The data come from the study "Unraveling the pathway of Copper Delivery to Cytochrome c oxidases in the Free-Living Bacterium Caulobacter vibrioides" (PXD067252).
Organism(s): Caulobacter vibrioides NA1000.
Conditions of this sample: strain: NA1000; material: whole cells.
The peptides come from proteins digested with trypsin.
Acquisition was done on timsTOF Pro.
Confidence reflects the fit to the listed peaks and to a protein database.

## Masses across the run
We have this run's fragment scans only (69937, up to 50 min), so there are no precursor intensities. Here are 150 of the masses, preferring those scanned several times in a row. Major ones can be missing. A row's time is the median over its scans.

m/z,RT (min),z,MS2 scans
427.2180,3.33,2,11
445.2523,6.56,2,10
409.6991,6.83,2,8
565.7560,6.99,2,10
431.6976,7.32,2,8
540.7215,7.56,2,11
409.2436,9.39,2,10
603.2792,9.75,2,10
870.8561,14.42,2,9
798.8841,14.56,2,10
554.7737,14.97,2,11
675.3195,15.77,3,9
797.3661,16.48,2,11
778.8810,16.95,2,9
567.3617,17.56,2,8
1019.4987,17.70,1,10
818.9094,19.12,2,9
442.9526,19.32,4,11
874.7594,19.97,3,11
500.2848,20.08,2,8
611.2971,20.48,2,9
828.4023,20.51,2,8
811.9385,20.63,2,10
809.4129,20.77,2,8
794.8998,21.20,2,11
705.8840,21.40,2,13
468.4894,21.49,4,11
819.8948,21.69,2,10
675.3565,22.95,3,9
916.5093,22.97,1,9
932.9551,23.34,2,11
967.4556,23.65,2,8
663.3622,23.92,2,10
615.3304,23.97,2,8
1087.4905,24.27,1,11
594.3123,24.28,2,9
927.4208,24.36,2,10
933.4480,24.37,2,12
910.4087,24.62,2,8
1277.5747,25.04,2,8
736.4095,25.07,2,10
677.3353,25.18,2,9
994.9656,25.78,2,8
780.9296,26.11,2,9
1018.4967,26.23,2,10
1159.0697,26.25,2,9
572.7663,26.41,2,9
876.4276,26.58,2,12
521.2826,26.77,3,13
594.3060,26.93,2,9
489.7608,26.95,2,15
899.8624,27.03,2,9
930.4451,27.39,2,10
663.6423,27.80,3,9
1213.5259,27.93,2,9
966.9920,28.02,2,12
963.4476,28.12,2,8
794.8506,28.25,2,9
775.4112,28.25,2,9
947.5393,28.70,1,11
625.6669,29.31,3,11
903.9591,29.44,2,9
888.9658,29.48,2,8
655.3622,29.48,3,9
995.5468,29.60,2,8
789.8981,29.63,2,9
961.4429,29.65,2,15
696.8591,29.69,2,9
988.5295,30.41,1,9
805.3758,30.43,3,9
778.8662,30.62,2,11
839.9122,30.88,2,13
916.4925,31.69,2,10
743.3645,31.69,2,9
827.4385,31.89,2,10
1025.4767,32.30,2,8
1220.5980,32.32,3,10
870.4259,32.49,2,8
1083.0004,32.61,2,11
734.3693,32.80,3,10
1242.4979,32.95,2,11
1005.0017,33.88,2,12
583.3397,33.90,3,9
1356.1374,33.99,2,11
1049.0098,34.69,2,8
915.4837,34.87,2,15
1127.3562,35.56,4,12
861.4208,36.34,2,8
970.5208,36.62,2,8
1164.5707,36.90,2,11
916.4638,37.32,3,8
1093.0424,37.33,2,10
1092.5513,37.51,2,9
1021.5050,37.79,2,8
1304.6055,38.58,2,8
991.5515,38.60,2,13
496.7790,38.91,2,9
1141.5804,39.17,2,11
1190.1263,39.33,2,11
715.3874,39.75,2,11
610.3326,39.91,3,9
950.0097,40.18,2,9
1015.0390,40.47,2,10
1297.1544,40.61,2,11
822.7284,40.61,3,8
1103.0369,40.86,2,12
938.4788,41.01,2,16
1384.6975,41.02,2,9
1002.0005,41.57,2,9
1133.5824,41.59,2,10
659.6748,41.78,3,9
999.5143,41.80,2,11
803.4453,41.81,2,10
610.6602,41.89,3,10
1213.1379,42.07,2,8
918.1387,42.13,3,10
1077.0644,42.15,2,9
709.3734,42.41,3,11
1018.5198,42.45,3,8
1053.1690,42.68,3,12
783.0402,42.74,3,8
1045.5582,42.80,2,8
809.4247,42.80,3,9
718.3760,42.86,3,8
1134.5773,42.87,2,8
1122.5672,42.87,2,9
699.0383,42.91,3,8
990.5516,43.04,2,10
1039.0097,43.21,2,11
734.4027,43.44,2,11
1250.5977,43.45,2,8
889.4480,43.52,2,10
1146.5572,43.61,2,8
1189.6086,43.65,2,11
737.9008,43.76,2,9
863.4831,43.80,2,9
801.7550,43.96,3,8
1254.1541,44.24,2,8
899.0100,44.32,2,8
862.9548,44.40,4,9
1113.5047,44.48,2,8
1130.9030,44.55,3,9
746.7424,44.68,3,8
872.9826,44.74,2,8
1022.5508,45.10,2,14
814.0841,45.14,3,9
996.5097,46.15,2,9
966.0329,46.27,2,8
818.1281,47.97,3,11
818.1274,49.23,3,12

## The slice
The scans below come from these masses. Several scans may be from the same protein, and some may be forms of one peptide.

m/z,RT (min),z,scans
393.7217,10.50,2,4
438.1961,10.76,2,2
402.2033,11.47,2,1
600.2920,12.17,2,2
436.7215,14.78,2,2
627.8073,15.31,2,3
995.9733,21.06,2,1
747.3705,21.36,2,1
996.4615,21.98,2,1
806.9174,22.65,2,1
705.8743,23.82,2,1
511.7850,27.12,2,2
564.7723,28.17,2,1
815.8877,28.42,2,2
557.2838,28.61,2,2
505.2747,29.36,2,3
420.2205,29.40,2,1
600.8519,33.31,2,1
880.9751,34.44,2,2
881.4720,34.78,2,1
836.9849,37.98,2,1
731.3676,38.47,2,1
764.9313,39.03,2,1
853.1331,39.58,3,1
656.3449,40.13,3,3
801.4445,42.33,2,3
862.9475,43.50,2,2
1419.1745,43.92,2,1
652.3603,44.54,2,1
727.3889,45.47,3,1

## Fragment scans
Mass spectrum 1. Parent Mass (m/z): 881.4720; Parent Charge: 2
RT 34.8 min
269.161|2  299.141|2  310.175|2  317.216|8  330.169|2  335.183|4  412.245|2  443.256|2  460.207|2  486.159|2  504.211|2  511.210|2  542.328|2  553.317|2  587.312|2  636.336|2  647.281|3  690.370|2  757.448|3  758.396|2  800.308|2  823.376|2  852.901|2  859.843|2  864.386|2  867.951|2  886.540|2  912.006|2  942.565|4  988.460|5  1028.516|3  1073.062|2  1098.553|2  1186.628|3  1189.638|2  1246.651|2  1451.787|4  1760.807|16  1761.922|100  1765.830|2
Ranked matches:
1. FVSELEN[Deamidated]GKPTLELGK (70%)
Marked peaks: 317.216 [y(3)+], 757.448 [y(7)+], 942.565 [y(9)+], 1186.628 [y(11)+], 758.396 [y(14)++], 542.328 [y(5)-NH3+], 988.460 [b(9)-NH3+], 1761.922 [precursor+]

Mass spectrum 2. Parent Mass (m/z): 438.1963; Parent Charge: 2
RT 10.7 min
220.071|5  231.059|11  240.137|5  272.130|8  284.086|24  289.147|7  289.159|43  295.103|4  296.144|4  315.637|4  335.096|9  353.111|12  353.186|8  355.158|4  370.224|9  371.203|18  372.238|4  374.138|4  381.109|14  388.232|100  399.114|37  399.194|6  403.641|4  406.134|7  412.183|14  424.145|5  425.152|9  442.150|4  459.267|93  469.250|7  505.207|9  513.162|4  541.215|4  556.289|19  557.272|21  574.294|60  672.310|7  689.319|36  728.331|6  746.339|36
Ranked matches:
1. EGDDAVNR (99%)
Marked peaks: 289.159 [y(2)+], 388.232 [y(3)+], 459.267 [y(4)+], 574.294 [y(5)+], 689.319 [y(6)+], 746.339 [y(7)+], 272.130 [y(2)-NH3+], 371.203 [y(3)-NH3+], 556.289 [y(5)-H2O+], 557.272 [y(5)-NH3+], 728.331 [y(7)-H2O+], 284.086 [b(3)-H2O+], 399.114 [b(4)-H2O+], 231.059 [internal DD]

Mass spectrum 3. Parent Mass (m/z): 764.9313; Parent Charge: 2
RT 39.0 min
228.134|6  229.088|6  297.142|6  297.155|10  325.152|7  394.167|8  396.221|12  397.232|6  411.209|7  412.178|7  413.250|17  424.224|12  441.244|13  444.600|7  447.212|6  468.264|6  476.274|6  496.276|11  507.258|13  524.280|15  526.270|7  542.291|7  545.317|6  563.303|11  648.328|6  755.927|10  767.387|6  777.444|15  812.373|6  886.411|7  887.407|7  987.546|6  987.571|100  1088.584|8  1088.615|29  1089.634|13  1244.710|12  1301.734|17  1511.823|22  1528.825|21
Ranked matches:
1. LNGGVTPLTLSSELK (99%)
Marked peaks: 476.274 [y(4)+], 563.303 [y(5)+], 777.444 [y(7)+], 987.571 [y(9)+], 1088.615 [y(10)+], 1244.710 [y(12)+], 1301.734 [y(13)+], 228.134 [b(2)+], 441.244 [b(5)+], 542.291 [b(6)+], 325.152 [b(4)-NH3+], 424.224 [b(5)-NH3+], 524.280 [b(6)-H2O+], 413.250 [a(5)+], 755.927 [precursor-H2O++]

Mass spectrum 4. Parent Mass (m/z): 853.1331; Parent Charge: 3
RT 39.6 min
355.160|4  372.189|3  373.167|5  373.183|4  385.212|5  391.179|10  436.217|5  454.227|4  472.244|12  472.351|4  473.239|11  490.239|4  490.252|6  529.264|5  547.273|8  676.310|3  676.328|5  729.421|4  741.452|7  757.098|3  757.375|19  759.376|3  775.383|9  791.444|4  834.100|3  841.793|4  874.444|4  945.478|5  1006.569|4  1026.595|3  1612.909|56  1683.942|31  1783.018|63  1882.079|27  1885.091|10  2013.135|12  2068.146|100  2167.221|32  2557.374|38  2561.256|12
Ranked matches:
1. TSTTVGEVVAGTPAAAAGFKPGDVILK (90%)
Marked peaks: 472.351 [y(4)+], 741.452 [y(7)+], 1612.909 [y(17)+], 1683.942 [y(18)+], 1783.018 [y(19)+], 1882.079 [y(20)+], 2068.146 [y(22)+], 2167.221 [y(23)+], 391.179 [b(4)+], 490.252 [b(5)+], 547.273 [b(6)+], 676.310 [b(7)+], 775.383 [b(8)+], 874.444 [b(9)+], 945.478 [b(10)+], 373.167 [b(4)-H2O+], 472.244 [b(5)-H2O+], 529.264 [b(6)-H2O+], 757.375 [b(8)-H2O+], 2557.374 [precursor+]

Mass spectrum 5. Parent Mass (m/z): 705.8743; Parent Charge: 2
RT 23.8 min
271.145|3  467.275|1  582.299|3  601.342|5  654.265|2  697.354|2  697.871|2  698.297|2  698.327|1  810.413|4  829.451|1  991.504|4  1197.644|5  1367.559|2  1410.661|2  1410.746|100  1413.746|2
Ranked matches:
1. NRPVDLDQGLQR (90%)
Marked peaks: 601.342 [y(5)+], 829.451 [y(7)+], 467.275 [b(4)+], 582.299 [b(5)+], 810.413 [b(7)+], 697.354 [precursor-NH3++], 1410.746 [precursor+]

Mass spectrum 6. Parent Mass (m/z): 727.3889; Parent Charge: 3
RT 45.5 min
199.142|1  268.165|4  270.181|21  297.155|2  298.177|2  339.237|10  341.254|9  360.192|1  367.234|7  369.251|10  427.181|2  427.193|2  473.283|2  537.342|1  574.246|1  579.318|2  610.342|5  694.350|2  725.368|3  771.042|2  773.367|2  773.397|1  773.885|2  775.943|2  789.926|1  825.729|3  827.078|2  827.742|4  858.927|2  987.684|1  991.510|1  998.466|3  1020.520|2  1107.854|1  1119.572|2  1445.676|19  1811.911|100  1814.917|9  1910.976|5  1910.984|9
Ranked matches:
1. VVAVPGLVPDDVFFDHLANR (90%)
Marked peaks: 473.283 [y(4)+], 610.342 [y(5)+], 725.368 [y(6)+], 1445.676 [y(12)+], 1811.911 [y(16)+], 1910.976 [y(17)+], 991.510 [y(18)++], 199.142 [b(2)+], 270.181 [b(3)+], 369.251 [b(4)+], 341.254 [a(4)+], 268.165 [internal AVP], 367.234 [internal VAVP], 427.181 [internal VPDD], 574.246 [internal PDDVF]

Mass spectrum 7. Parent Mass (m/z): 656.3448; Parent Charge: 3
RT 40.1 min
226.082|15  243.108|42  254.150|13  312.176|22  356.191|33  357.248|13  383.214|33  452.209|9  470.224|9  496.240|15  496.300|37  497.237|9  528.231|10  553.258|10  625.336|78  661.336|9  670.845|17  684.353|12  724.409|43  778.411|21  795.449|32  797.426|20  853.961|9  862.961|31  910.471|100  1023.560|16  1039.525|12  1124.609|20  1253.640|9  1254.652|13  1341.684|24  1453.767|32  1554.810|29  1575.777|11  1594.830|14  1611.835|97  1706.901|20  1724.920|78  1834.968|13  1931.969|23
Ranked matches: no peptide assigned

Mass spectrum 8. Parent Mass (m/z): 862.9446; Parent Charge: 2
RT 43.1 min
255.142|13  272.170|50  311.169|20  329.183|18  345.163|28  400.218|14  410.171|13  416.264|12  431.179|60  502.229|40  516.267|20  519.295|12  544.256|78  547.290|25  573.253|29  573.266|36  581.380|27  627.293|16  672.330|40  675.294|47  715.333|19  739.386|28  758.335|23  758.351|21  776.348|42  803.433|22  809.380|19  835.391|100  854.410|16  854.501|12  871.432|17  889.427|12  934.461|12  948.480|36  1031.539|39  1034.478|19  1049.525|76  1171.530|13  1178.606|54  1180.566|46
Ranked matches:
1. LSQAFFDIDTALGQAK (90%)
Marked peaks: 803.433 [y(8)+], 1031.539 [y(10)+], 516.267 [y(10)++], 1178.606 [y(11)+], 329.183 [b(3)+], 400.218 [b(4)+], 547.290 [b(5)+], 809.380 [b(7)+], 311.169 [b(3)-H2O+], 519.295 [a(5)+]
Probably mixed in: SDLDLMTLYVADDPR, charge 2, m/z 862.42; its peaks: 272.170 [y(2)+], 431.179 [b(4)+], 502.229 [y(4)+], 573.266 [y(5)+], 672.330 [y(6)+], 776.348 [b(7)+], 835.391 [y(7)+], 948.480 [y(8)+], 1049.525 [y(9)+], 1180.566 [y(10)+]

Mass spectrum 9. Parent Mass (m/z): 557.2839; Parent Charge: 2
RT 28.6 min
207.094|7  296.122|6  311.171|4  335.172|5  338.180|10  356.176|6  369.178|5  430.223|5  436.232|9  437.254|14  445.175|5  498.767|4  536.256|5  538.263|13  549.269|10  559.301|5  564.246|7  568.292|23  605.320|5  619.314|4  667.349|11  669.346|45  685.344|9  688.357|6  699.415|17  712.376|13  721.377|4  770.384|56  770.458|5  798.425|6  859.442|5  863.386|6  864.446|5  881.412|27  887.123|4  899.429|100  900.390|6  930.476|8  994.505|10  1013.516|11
Ranked matches:
1. TLETTMVYR (99%)
Marked peaks: 338.180 [y(2)+], 437.254 [y(3)+], 568.292 [y(4)+], 669.346 [y(5)+], 335.172 [y(5)++], 770.384 [y(6)+], 899.429 [y(7)+], 881.412 [y(7)-H2O+], 994.505 [y(8)-H2O+]

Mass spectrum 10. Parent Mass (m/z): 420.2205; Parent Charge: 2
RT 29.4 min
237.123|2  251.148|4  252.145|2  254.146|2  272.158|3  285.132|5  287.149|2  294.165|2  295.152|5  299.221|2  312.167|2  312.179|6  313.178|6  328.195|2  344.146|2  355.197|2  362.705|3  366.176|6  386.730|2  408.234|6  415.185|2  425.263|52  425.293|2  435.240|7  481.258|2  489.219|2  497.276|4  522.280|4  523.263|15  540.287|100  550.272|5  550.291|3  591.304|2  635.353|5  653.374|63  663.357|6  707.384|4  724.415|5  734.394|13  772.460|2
Ranked matches:
1. DALDLHR (99%)
Marked peaks: 312.179 [y(2)+], 425.263 [y(3)+], 540.287 [y(4)+], 653.374 [y(5)+], 724.415 [y(6)+], 362.705 [y(6)++], 415.185 [b(4)+], 295.152 [y(2)-NH3+], 408.234 [y(3)-NH3+], 522.280 [y(4)-H2O+], 523.263 [y(4)-NH3+], 635.353 [y(5)-H2O+], 707.384 [y(6)-NH3+], 272.158 [a(3)+], 251.148 [internal LH], 366.176 [internal DLH]

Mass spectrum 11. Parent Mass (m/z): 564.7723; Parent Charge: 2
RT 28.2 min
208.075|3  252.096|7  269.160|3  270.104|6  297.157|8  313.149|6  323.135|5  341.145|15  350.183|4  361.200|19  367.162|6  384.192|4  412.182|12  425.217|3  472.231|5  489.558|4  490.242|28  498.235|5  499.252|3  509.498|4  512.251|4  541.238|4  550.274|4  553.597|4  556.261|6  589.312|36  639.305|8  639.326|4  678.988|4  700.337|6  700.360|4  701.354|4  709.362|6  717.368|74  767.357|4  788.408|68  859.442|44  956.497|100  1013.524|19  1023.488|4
Ranked matches:
1. DGPAAQVEWR (99%)
Marked peaks: 361.200 [y(2)+], 490.242 [y(3)+], 589.312 [y(4)+], 717.368 [y(5)+], 788.408 [y(6)+], 859.442 [y(7)+], 956.497 [y(8)+], 1013.524 [y(9)+], 270.104 [b(3)+], 341.145 [b(4)+], 412.182 [b(5)+], 639.305 [b(7)+], 472.231 [y(3)-H2O+], 700.337 [y(5)-NH3+], 350.183 [y(5)-H2O++], 252.096 [b(3)-H2O+], 323.135 [b(4)-H2O+], 313.149 [a(4)+], 556.261 [precursor-NH3++], 297.157 [internal GPAA]

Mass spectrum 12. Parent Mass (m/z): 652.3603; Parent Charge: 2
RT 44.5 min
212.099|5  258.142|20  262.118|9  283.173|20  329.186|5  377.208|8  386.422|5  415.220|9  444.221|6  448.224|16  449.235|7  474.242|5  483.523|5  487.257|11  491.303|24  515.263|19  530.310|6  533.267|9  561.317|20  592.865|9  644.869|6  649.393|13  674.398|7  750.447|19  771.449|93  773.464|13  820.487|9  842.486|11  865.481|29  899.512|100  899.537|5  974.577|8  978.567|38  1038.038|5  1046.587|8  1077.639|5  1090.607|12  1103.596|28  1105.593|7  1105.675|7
Ranked matches:
1. SIGFGAPLISWR (99%)
Marked peaks: 448.224 [y(3)+], 561.317 [y(4)+], 674.398 [y(5)+], 771.449 [y(6)+], 842.486 [y(7)+], 899.512 [y(8)+], 1046.587 [y(9)+], 1103.596 [y(10)+], 258.142 [b(3)+], 533.267 [b(6)+], 444.221 [b(5)-H2O+], 515.263 [b(6)-H2O+], 262.118 [internal GFG]

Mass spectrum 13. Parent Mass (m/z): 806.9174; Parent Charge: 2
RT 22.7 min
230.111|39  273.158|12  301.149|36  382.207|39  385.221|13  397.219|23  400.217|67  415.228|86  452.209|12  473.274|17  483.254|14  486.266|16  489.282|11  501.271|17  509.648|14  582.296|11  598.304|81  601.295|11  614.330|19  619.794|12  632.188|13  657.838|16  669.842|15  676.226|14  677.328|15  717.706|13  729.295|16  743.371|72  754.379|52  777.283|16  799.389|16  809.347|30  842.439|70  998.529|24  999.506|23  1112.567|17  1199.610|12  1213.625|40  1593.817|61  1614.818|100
Ranked matches:
1. TAGAVTNGVVEQAPNGK (99%)
Marked peaks: 415.228 [y(4)+], 486.266 [y(5)+], 614.330 [y(6)+], 743.371 [y(7)+], 842.439 [y(8)+], 998.529 [y(10)+], 1112.567 [y(11)+], 1213.625 [y(12)+], 230.111 [b(3)+], 301.149 [b(4)+], 400.217 [b(5)+], 501.271 [b(6)+], 999.506 [b(11)+], 397.219 [y(4)-H2O+], 598.304 [y(12)-H2O++], 382.207 [b(5)-H2O+], 483.254 [b(6)-H2O+], 754.379 [b(9)-NH3+], 473.274 [a(6)+]

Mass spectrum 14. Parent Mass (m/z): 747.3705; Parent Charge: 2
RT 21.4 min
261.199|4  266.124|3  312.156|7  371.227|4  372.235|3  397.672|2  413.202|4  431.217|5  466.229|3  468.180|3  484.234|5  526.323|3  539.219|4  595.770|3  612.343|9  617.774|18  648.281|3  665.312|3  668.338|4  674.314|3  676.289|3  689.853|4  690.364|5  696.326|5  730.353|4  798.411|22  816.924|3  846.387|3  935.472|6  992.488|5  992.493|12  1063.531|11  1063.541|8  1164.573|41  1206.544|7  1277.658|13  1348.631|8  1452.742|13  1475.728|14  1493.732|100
Ranked matches: none found

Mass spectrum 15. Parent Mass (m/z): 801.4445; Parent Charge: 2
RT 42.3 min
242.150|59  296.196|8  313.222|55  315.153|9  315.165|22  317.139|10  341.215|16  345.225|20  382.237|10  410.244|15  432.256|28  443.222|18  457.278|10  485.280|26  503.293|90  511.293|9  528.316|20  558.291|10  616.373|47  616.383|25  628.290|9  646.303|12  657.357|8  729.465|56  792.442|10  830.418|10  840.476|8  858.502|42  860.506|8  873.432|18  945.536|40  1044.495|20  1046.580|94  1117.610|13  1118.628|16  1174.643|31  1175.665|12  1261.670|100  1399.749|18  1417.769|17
Ranked matches:
1. IAGVSGATSELLASIGR (99%)
Marked peaks: 345.225 [y(3)+], 432.256 [y(4)+], 503.293 [y(5)+], 616.373 [y(6)+], 729.465 [y(7)+], 858.502 [y(8)+], 945.536 [y(9)+], 1046.580 [y(10)+], 1117.610 [y(11)+], 1174.643 [y(12)+], 1261.670 [y(13)+], 1417.769 [y(15)+], 242.150 [b(3)+], 341.215 [b(4)+], 485.280 [b(6)+], 657.357 [b(8)+], 873.432 [b(10)+], 1399.749 [y(15)-H2O+], 410.244 [b(5)-H2O+], 313.222 [a(4)+], 457.278 [a(6)+], 792.442 [precursor-H2O++], 315.165 [internal AGVS]

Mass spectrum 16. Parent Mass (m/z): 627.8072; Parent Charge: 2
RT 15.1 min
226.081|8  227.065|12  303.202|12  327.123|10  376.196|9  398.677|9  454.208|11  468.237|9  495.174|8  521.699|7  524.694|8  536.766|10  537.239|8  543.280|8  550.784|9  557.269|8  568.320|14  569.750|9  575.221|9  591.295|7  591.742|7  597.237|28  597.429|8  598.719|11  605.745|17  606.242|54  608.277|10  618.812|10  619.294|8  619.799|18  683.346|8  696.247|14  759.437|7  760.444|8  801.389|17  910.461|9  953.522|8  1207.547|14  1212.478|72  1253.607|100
Ranked matches:
1. GASENLDHQVGK (90%)
Marked peaks: 303.202 [y(3)+], 568.320 [y(5)+], 683.346 [y(6)+], 910.461 [y(8)+], 618.812 [precursor-H2O++], 619.294 [precursor-NH3++]

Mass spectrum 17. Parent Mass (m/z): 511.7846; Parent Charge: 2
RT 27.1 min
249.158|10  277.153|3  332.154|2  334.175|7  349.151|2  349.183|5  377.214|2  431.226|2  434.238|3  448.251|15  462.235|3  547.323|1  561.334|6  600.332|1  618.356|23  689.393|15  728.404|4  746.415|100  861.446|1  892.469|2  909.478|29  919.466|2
Ranked matches:
1. IYGAGIVSSR (99%)
Marked peaks: 349.183 [y(3)+], 448.251 [y(4)+], 561.334 [y(5)+], 618.356 [y(6)+], 689.393 [y(7)+], 746.415 [y(8)+], 909.478 [y(9)+], 277.153 [b(2)+], 334.175 [b(3)+], 462.235 [b(5)+], 332.154 [y(3)-NH3+], 431.226 [y(4)-NH3+], 728.404 [y(8)-H2O+], 249.158 [a(2)+], 434.238 [a(5)+], 349.151 [internal YGAG]

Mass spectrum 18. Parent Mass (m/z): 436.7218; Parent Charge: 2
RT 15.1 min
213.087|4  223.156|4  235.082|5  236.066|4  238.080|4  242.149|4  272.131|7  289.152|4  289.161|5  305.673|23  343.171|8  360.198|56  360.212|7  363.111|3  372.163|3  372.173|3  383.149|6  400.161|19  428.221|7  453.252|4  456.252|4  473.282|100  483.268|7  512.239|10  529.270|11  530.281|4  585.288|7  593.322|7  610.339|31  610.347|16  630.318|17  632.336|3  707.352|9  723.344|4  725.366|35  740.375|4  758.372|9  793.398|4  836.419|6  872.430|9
Compared with scan 6, this peptide measures about 1307.72 Da lighter. Recurring here: scan 6's y(4)+, y(5)+ and y(6)+.
Ranked matches:
1. FDHLANR (99%)
Marked peaks: 289.161 [y(2)+], 360.198 [y(3)+], 473.282 [y(4)+], 610.339 [y(5)+], 305.673 [y(5)++], 725.366 [y(6)+], 400.161 [b(3)+], 272.131 [y(2)-NH3+], 343.171 [y(3)-NH3+], 456.252 [y(4)-NH3+], 707.352 [y(6)-H2O+], 372.163 [a(3)+], 872.430 [precursor+]

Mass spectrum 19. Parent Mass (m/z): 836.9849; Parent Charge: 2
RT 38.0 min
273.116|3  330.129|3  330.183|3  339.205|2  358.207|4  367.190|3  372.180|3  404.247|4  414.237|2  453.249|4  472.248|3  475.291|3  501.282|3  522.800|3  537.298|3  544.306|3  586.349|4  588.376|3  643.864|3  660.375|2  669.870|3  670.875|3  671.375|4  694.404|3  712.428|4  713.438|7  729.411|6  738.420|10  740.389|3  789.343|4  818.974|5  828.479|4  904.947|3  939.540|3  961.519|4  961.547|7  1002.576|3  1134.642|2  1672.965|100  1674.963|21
Ranked matches:
1. VVSAGGLKPEFLASIGK (90%)
Marked peaks: 475.291 [y(5)+], 588.376 [y(6)+], 961.547 [y(9)+], 694.404 [y(14)++], 414.237 [b(5)+], 729.411 [y(15)-NH3++], 339.205 [b(4)-H2O+], 453.249 [b(6)-H2O+], 828.479 [precursor-NH3++], 1672.965 [precursor+]

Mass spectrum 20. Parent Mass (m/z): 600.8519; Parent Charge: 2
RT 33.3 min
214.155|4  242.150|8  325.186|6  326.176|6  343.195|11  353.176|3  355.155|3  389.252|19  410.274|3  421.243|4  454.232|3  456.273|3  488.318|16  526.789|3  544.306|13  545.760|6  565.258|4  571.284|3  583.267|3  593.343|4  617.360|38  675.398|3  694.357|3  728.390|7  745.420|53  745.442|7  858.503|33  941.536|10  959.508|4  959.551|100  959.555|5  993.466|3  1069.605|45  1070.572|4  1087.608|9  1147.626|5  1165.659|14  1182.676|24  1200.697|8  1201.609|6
Ranked matches:
1. IQTLQEVTLR (99%)
Marked peaks: 389.252 [y(3)+], 488.318 [y(4)+], 617.360 [y(5)+], 745.420 [y(6)+], 858.503 [y(7)+], 959.551 [y(8)+], 1087.608 [y(9)+], 544.306 [y(9)++], 242.150 [b(2)+], 343.195 [b(3)+], 728.390 [y(6)-NH3+], 421.243 [y(7)-NH3++], 941.536 [y(8)-H2O+], 1069.605 [y(9)-H2O+], 1070.572 [y(9)-NH3+], 325.186 [b(3)-H2O+], 214.155 [a(2)+], 1200.697 [precursor+]

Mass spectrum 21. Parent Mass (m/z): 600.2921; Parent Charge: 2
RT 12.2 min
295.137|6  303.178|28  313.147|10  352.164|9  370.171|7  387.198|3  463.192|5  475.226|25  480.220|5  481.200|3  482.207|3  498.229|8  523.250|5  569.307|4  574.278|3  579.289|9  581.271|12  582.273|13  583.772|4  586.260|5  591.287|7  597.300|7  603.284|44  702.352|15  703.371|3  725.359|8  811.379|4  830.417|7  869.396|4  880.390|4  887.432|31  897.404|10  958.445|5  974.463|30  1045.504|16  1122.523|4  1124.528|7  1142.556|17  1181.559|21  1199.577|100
Ranked matches:
1. GPASGQVQGDQR (99%)
Marked peaks: 303.178 [y(2)+], 475.226 [y(4)+], 603.284 [y(5)+], 702.352 [y(6)+], 830.417 [y(7)+], 887.432 [y(8)+], 974.463 [y(9)+], 1045.504 [y(10)+], 523.250 [y(10)++], 1142.556 [y(11)+], 313.147 [b(4)+], 370.171 [b(5)+], 498.229 [b(6)+], 597.300 [b(7)+], 725.359 [b(8)+], 897.404 [b(10)+], 586.260 [y(5)-NH3+], 295.137 [b(4)-H2O+], 352.164 [b(5)-H2O+], 480.220 [b(6)-H2O+], 481.200 [b(6)-NH3+], 579.289 [b(7)-H2O+], 880.390 [b(10)-NH3+], 569.307 [a(7)+], 591.287 [precursor-H2O++], 1199.577 [precursor+]

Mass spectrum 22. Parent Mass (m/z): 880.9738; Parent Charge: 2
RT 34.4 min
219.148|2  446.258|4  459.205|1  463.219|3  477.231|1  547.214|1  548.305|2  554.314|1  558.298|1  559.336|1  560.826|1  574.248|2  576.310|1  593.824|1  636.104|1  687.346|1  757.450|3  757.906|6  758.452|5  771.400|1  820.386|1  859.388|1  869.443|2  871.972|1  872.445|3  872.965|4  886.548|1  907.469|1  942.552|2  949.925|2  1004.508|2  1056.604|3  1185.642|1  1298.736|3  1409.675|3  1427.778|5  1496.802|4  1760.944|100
Ranked matches:
1. FVSELENGKPTLELGK (99%)
Marked peaks: 446.258 [y(4)+], 559.336 [y(5)+], 757.450 [y(7)+], 942.552 [y(9)+], 1056.604 [y(10)+], 1185.642 [y(11)+], 1298.736 [y(12)+], 1427.778 [y(13)+], 757.906 [y(14)++], 463.219 [b(4)+], 576.310 [b(5)+], 1004.508 [b(9)+], 1496.802 [y(14)-H2O+], 558.298 [b(5)-H2O+], 687.346 [b(6)-H2O+], 859.388 [b(8)-NH3+], 219.148 [a(2)+], 548.305 [a(5)+], 871.972 [precursor-H2O++], 872.445 [precursor-NH3++], 1760.944 [precursor+], 459.205 [internal SELE]

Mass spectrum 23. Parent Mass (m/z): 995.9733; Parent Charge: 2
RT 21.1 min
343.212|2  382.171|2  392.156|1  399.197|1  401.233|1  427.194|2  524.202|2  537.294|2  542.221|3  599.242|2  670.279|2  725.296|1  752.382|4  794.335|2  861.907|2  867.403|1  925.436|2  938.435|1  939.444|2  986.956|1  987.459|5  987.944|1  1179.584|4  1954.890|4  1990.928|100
Ranked matches:
1. GPNGTDGAAALQADSQHGPAR (99%)
Marked peaks: 343.212 [y(3)+], 537.294 [y(5)+], 752.382 [y(7)+], 867.403 [y(8)+], 938.435 [y(9)+], 1179.584 [y(11)+], 861.907 [y(18)++], 427.194 [b(5)+], 542.221 [b(6)+], 599.242 [b(7)+], 670.279 [b(8)+], 925.436 [b(11)+], 524.202 [b(6)-H2O+], 794.335 [b(10)-H2O+], 399.197 [a(5)+], 986.956 [precursor-H2O++], 987.459 [precursor-NH3++], 1990.928 [precursor+]

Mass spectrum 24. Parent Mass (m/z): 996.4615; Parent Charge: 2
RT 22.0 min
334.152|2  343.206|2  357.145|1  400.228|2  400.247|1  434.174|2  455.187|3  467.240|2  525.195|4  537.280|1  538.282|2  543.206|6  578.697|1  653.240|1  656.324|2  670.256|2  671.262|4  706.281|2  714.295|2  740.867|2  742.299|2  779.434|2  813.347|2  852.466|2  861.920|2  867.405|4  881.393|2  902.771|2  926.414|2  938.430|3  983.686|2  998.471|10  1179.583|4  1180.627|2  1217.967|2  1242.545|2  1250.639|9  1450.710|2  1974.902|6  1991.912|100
Compared with scan 23, the neutral mass is about 0.98 Da heavier. The peaks in common include that scan's y(3)+, y(8)+, y(9)+, y(11)+ and y(18)++. Moved by the same mass: that scan's b(6)+ to 543.206, b(8)+ to 671.262, b(11)+ to 926.414.
Ranked matches:
1. GPN[Deamidated]GTDGAAALQADSQHGPAR (95%)
Marked peaks: 343.206 [y(3)+], 400.228 [y(4)+], 537.280 [y(5)+], 867.405 [y(8)+], 938.430 [y(9)+], 1179.583 [y(11)+], 1250.639 [y(12)+], 861.920 [y(18)++], 543.206 [b(6)+], 671.262 [b(8)+], 742.299 [b(9)+], 813.347 [b(10)+], 926.414 [b(11)+], 525.195 [b(6)-H2O+], 653.240 [b(8)-H2O+], 1991.912 [precursor+]

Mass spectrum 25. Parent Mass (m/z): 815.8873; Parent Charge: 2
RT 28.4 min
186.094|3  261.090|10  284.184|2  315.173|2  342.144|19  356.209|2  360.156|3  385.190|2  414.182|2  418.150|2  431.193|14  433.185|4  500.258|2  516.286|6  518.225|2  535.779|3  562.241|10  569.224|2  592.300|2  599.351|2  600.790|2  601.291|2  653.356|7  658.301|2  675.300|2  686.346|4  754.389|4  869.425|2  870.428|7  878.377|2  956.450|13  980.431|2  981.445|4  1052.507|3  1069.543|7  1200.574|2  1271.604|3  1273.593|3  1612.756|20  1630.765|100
Ranked matches:
1. EMVAMLSDTHQAAAR (99%)
Marked peaks: 516.286 [y(5)+], 653.356 [y(6)+], 754.389 [y(7)+], 869.425 [y(8)+], 956.450 [y(9)+], 1069.543 [y(10)+], 1200.574 [y(11)+], 600.790 [y(11)++], 1271.604 [y(12)+], 261.090 [b(2)+], 360.156 [b(3)+], 431.193 [b(4)+], 562.241 [b(5)+], 1052.507 [y(10)-NH3+], 342.144 [b(3)-H2O+], 1630.765 [precursor+], 601.291 [y(11)++ isotope]

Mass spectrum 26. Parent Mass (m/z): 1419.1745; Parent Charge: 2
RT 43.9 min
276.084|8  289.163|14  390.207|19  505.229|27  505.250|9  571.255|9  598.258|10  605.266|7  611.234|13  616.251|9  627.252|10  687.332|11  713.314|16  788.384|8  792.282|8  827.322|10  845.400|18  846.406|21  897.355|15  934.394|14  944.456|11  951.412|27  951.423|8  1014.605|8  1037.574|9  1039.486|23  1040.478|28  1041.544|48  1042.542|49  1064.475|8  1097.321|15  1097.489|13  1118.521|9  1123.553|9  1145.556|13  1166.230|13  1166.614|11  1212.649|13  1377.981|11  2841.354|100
Ranked matches: no peptide assigned

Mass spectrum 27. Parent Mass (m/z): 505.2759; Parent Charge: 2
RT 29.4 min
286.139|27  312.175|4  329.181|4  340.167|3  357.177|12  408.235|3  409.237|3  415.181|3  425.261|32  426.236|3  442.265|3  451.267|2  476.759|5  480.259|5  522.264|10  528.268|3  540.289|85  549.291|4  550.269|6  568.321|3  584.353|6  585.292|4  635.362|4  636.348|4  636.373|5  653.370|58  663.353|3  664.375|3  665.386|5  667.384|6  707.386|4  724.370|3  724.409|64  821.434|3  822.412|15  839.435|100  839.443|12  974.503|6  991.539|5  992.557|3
Compared with scan 10, this peptide measures about 170.11 Da heavier. Recurring here: that scan's y(2)+, y(3)+, y(4)+, y(5)+ and y(6)+. Moved by the same mass: that scan's b(4)+ to 585.292 (b(6)+ here).
Ranked matches:
1. GLDALDLHR (99%)
Marked peaks: 312.175 [y(2)+], 425.261 [y(3)+], 540.289 [y(4)+], 653.370 [y(5)+], 724.409 [y(6)+], 839.435 [y(7)+], 476.759 [y(8)++], 286.139 [b(3)+], 357.177 [b(4)+], 585.292 [b(6)+], 408.235 [y(3)-NH3+], 635.362 [y(5)-H2O+], 636.348 [y(5)-NH3+], 707.386 [y(6)-NH3+], 821.434 [y(7)-H2O+], 822.412 [y(7)-NH3+], 329.181 [a(4)+], 415.181 [internal DALD]

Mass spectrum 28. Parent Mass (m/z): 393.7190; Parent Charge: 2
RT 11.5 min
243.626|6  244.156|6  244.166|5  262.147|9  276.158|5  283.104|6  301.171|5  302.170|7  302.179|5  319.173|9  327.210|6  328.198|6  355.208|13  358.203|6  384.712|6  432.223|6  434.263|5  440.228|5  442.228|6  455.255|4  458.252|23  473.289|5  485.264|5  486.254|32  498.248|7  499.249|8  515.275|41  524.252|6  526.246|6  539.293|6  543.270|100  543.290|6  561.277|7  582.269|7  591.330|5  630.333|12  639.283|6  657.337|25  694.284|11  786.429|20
Ranked matches:
1. RPTMGPK (95%)
Marked peaks: 244.166 [y(2)+], 432.223 [y(4)+], 630.333 [y(6)+], 355.208 [b(3)+], 486.254 [b(4)+], 243.626 [b(4)++], 543.270 [b(5)+], 526.246 [b(5)-NH3+], 327.210 [a(3)+], 458.252 [a(4)+], 515.275 [a(5)+], 384.712 [precursor-H2O++], 786.429 [precursor+]

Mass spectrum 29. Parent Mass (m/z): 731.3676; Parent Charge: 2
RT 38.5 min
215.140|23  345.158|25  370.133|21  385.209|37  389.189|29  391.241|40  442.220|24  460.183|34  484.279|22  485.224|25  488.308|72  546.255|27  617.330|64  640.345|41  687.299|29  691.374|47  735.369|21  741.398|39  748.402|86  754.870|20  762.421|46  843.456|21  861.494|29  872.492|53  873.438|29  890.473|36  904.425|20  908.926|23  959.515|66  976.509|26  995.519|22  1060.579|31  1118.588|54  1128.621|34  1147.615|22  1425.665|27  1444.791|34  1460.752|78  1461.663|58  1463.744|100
Ranked matches:
1. ADIDADLGGATAMLK (90%)
Marked peaks: 391.241 [y(3)+], 691.374 [y(7)+], 748.402 [y(8)+], 861.494 [y(9)+], 976.509 [y(10)+], 617.330 [y(6)-NH3+]
Probably mixed in: MNVDLQSTWQLK, charge 2, m/z 731.87; its peaks: 345.158 [b(3)+], 460.183 [b(4)+], 890.473 [y(7)+], 1118.588 [y(9)+]

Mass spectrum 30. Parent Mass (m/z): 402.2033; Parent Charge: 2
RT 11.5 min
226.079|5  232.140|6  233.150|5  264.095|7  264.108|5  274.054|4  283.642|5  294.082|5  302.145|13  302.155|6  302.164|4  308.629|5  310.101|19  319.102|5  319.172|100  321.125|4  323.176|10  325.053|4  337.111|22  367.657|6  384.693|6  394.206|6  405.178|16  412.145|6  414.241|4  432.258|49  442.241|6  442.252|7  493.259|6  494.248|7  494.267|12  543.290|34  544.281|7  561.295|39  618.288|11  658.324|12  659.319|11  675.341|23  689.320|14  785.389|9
Ranked matches:
1. QNEISGR (99%)
Marked peaks: 232.140 [y(2)+], 319.172 [y(3)+], 432.258 [y(4)+], 561.295 [y(5)+], 675.341 [y(6)+], 302.145 [y(3)-NH3+], 414.241 [y(4)-H2O+], 543.290 [y(5)-H2O+], 226.079 [b(2)-NH3+]

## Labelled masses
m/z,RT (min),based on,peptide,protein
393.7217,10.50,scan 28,RPTMGPK,Translocation and assembly module TamB C-terminal domain-containing protein (A0A0H3C8I6)
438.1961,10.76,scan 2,EGDDAVNR,mmpA
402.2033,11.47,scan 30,QNEISGR,mmpA
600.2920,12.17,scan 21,GPASGQVQGDQR,LytT-family transcriptional regulator (A0A0H3C8N8)
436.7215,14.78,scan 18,FDHLANR,phhA
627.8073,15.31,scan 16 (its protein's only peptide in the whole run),GASENLDHQVGK,trwB (rests on one peptide)
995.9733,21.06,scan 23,GPNGTDGAAALQADSQHGPAR,Translocation and assembly module TamB C-terminal domain-containing protein (A0A0H3C8I6)
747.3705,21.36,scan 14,no label,-
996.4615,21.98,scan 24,GPN[Deamidated]GTDGAAALQADSQHGPAR,Translocation and assembly module TamB C-terminal domain-containing protein (A0A0H3C8I6)
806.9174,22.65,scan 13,TAGAVTNGVVEQAPNGK,mmpA
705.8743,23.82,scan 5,NRPVDLDQGLQR,Translocation and assembly module TamB C-terminal domain-containing protein (A0A0H3C8I6)
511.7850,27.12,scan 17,IYGAGIVSSR,phhA
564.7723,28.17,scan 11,DGPAAQVEWR,Translocation and assembly module TamB C-terminal domain-containing protein (A0A0H3C8I6)
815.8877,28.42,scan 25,EMVAMLSDTHQAAAR,sdpA
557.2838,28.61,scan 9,TLETTMVYR,sdpA
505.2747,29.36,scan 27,GLDALDLHR,phhA
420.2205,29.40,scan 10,DALDLHR,phhA
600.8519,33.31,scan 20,IQTLQEVTLR,phhA
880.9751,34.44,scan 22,FVSELENGKPTLELGK,MerR-family transcriptional regulator (A0A0H3CAT0)
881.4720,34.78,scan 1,FVSELEN[Deamidated]GKPTLELGK (uncertain),"MerR-family transcriptional regulator (A0A0H3CAT0), if the peptide is right"
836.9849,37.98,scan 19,VVSAGGLKPEFLASIGK,MerR-family transcriptional regulator (A0A0H3CAT0)
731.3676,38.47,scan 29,ADIDADLGGATAMLK,Translocation and assembly module TamB C-terminal domain-containing protein (A0A0H3C8I6)
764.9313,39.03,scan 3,LNGGVTPLTLSSELK,sdpA
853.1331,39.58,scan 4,TSTTVGEVVAGTPAAAAGFKPGDVILK,mmpA
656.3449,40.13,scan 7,no label,-
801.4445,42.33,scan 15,IAGVSGATSELLASIGR,MerR-family transcriptional regulator (A0A0H3CAT0)
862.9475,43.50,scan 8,LSQAFFDIDTALGQAK,PBP2-family ligand-binding transcriptional regulator (A0A0H3CB49)
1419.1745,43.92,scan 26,no label,-
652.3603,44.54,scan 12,SIGFGAPLISWR,mmpA
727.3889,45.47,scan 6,VVAVPGLVPDDVFFDHLANR,phhA

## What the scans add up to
- Scans 2, 4, 12, 13 and 30: 5 peptides of Metalloprotease MmpA (mmpA, Q9A710). These scans cover residues 41-52, 98-105, 146-172, 219-225 and 290-306 of its 398 residues.
- Scans 3, 9 and 25: 3 peptides of Soluble lytic murein transglycosylase SdpA (sdpA, A0A0H3C7P1). These scans cover residues 224-238, 654-662 and 665-679 of its 699 residues.
- Scans 5, 11, 23, 24, 28 and 29: 5 peptides of Translocation and assembly module TamB C-terminal domain-containing protein (CCNA_01676, A0A0H3C8I6). These scans cover residues 121-127, 635-655, 832-846, 1125-1136 and 1337-1346 of its 1373 residues.
- Scans 6, 10, 17, 18, 20 and 27: 6 peptides of Phenylalanine-4-hydroxylase (phhA, Q9A7V7). These scans cover residues 57-65, 86-105, 187-196 and 238-247 of its 294 residues.
- Scans 15, 19 and 22: 3 peptides of MerR-family transcriptional regulator (CCNA_02822, A0A0H3CAT0). These scans cover residues 47-63, 98-114 and 252-267 of its 284 residues. Scan 1 may belong here too.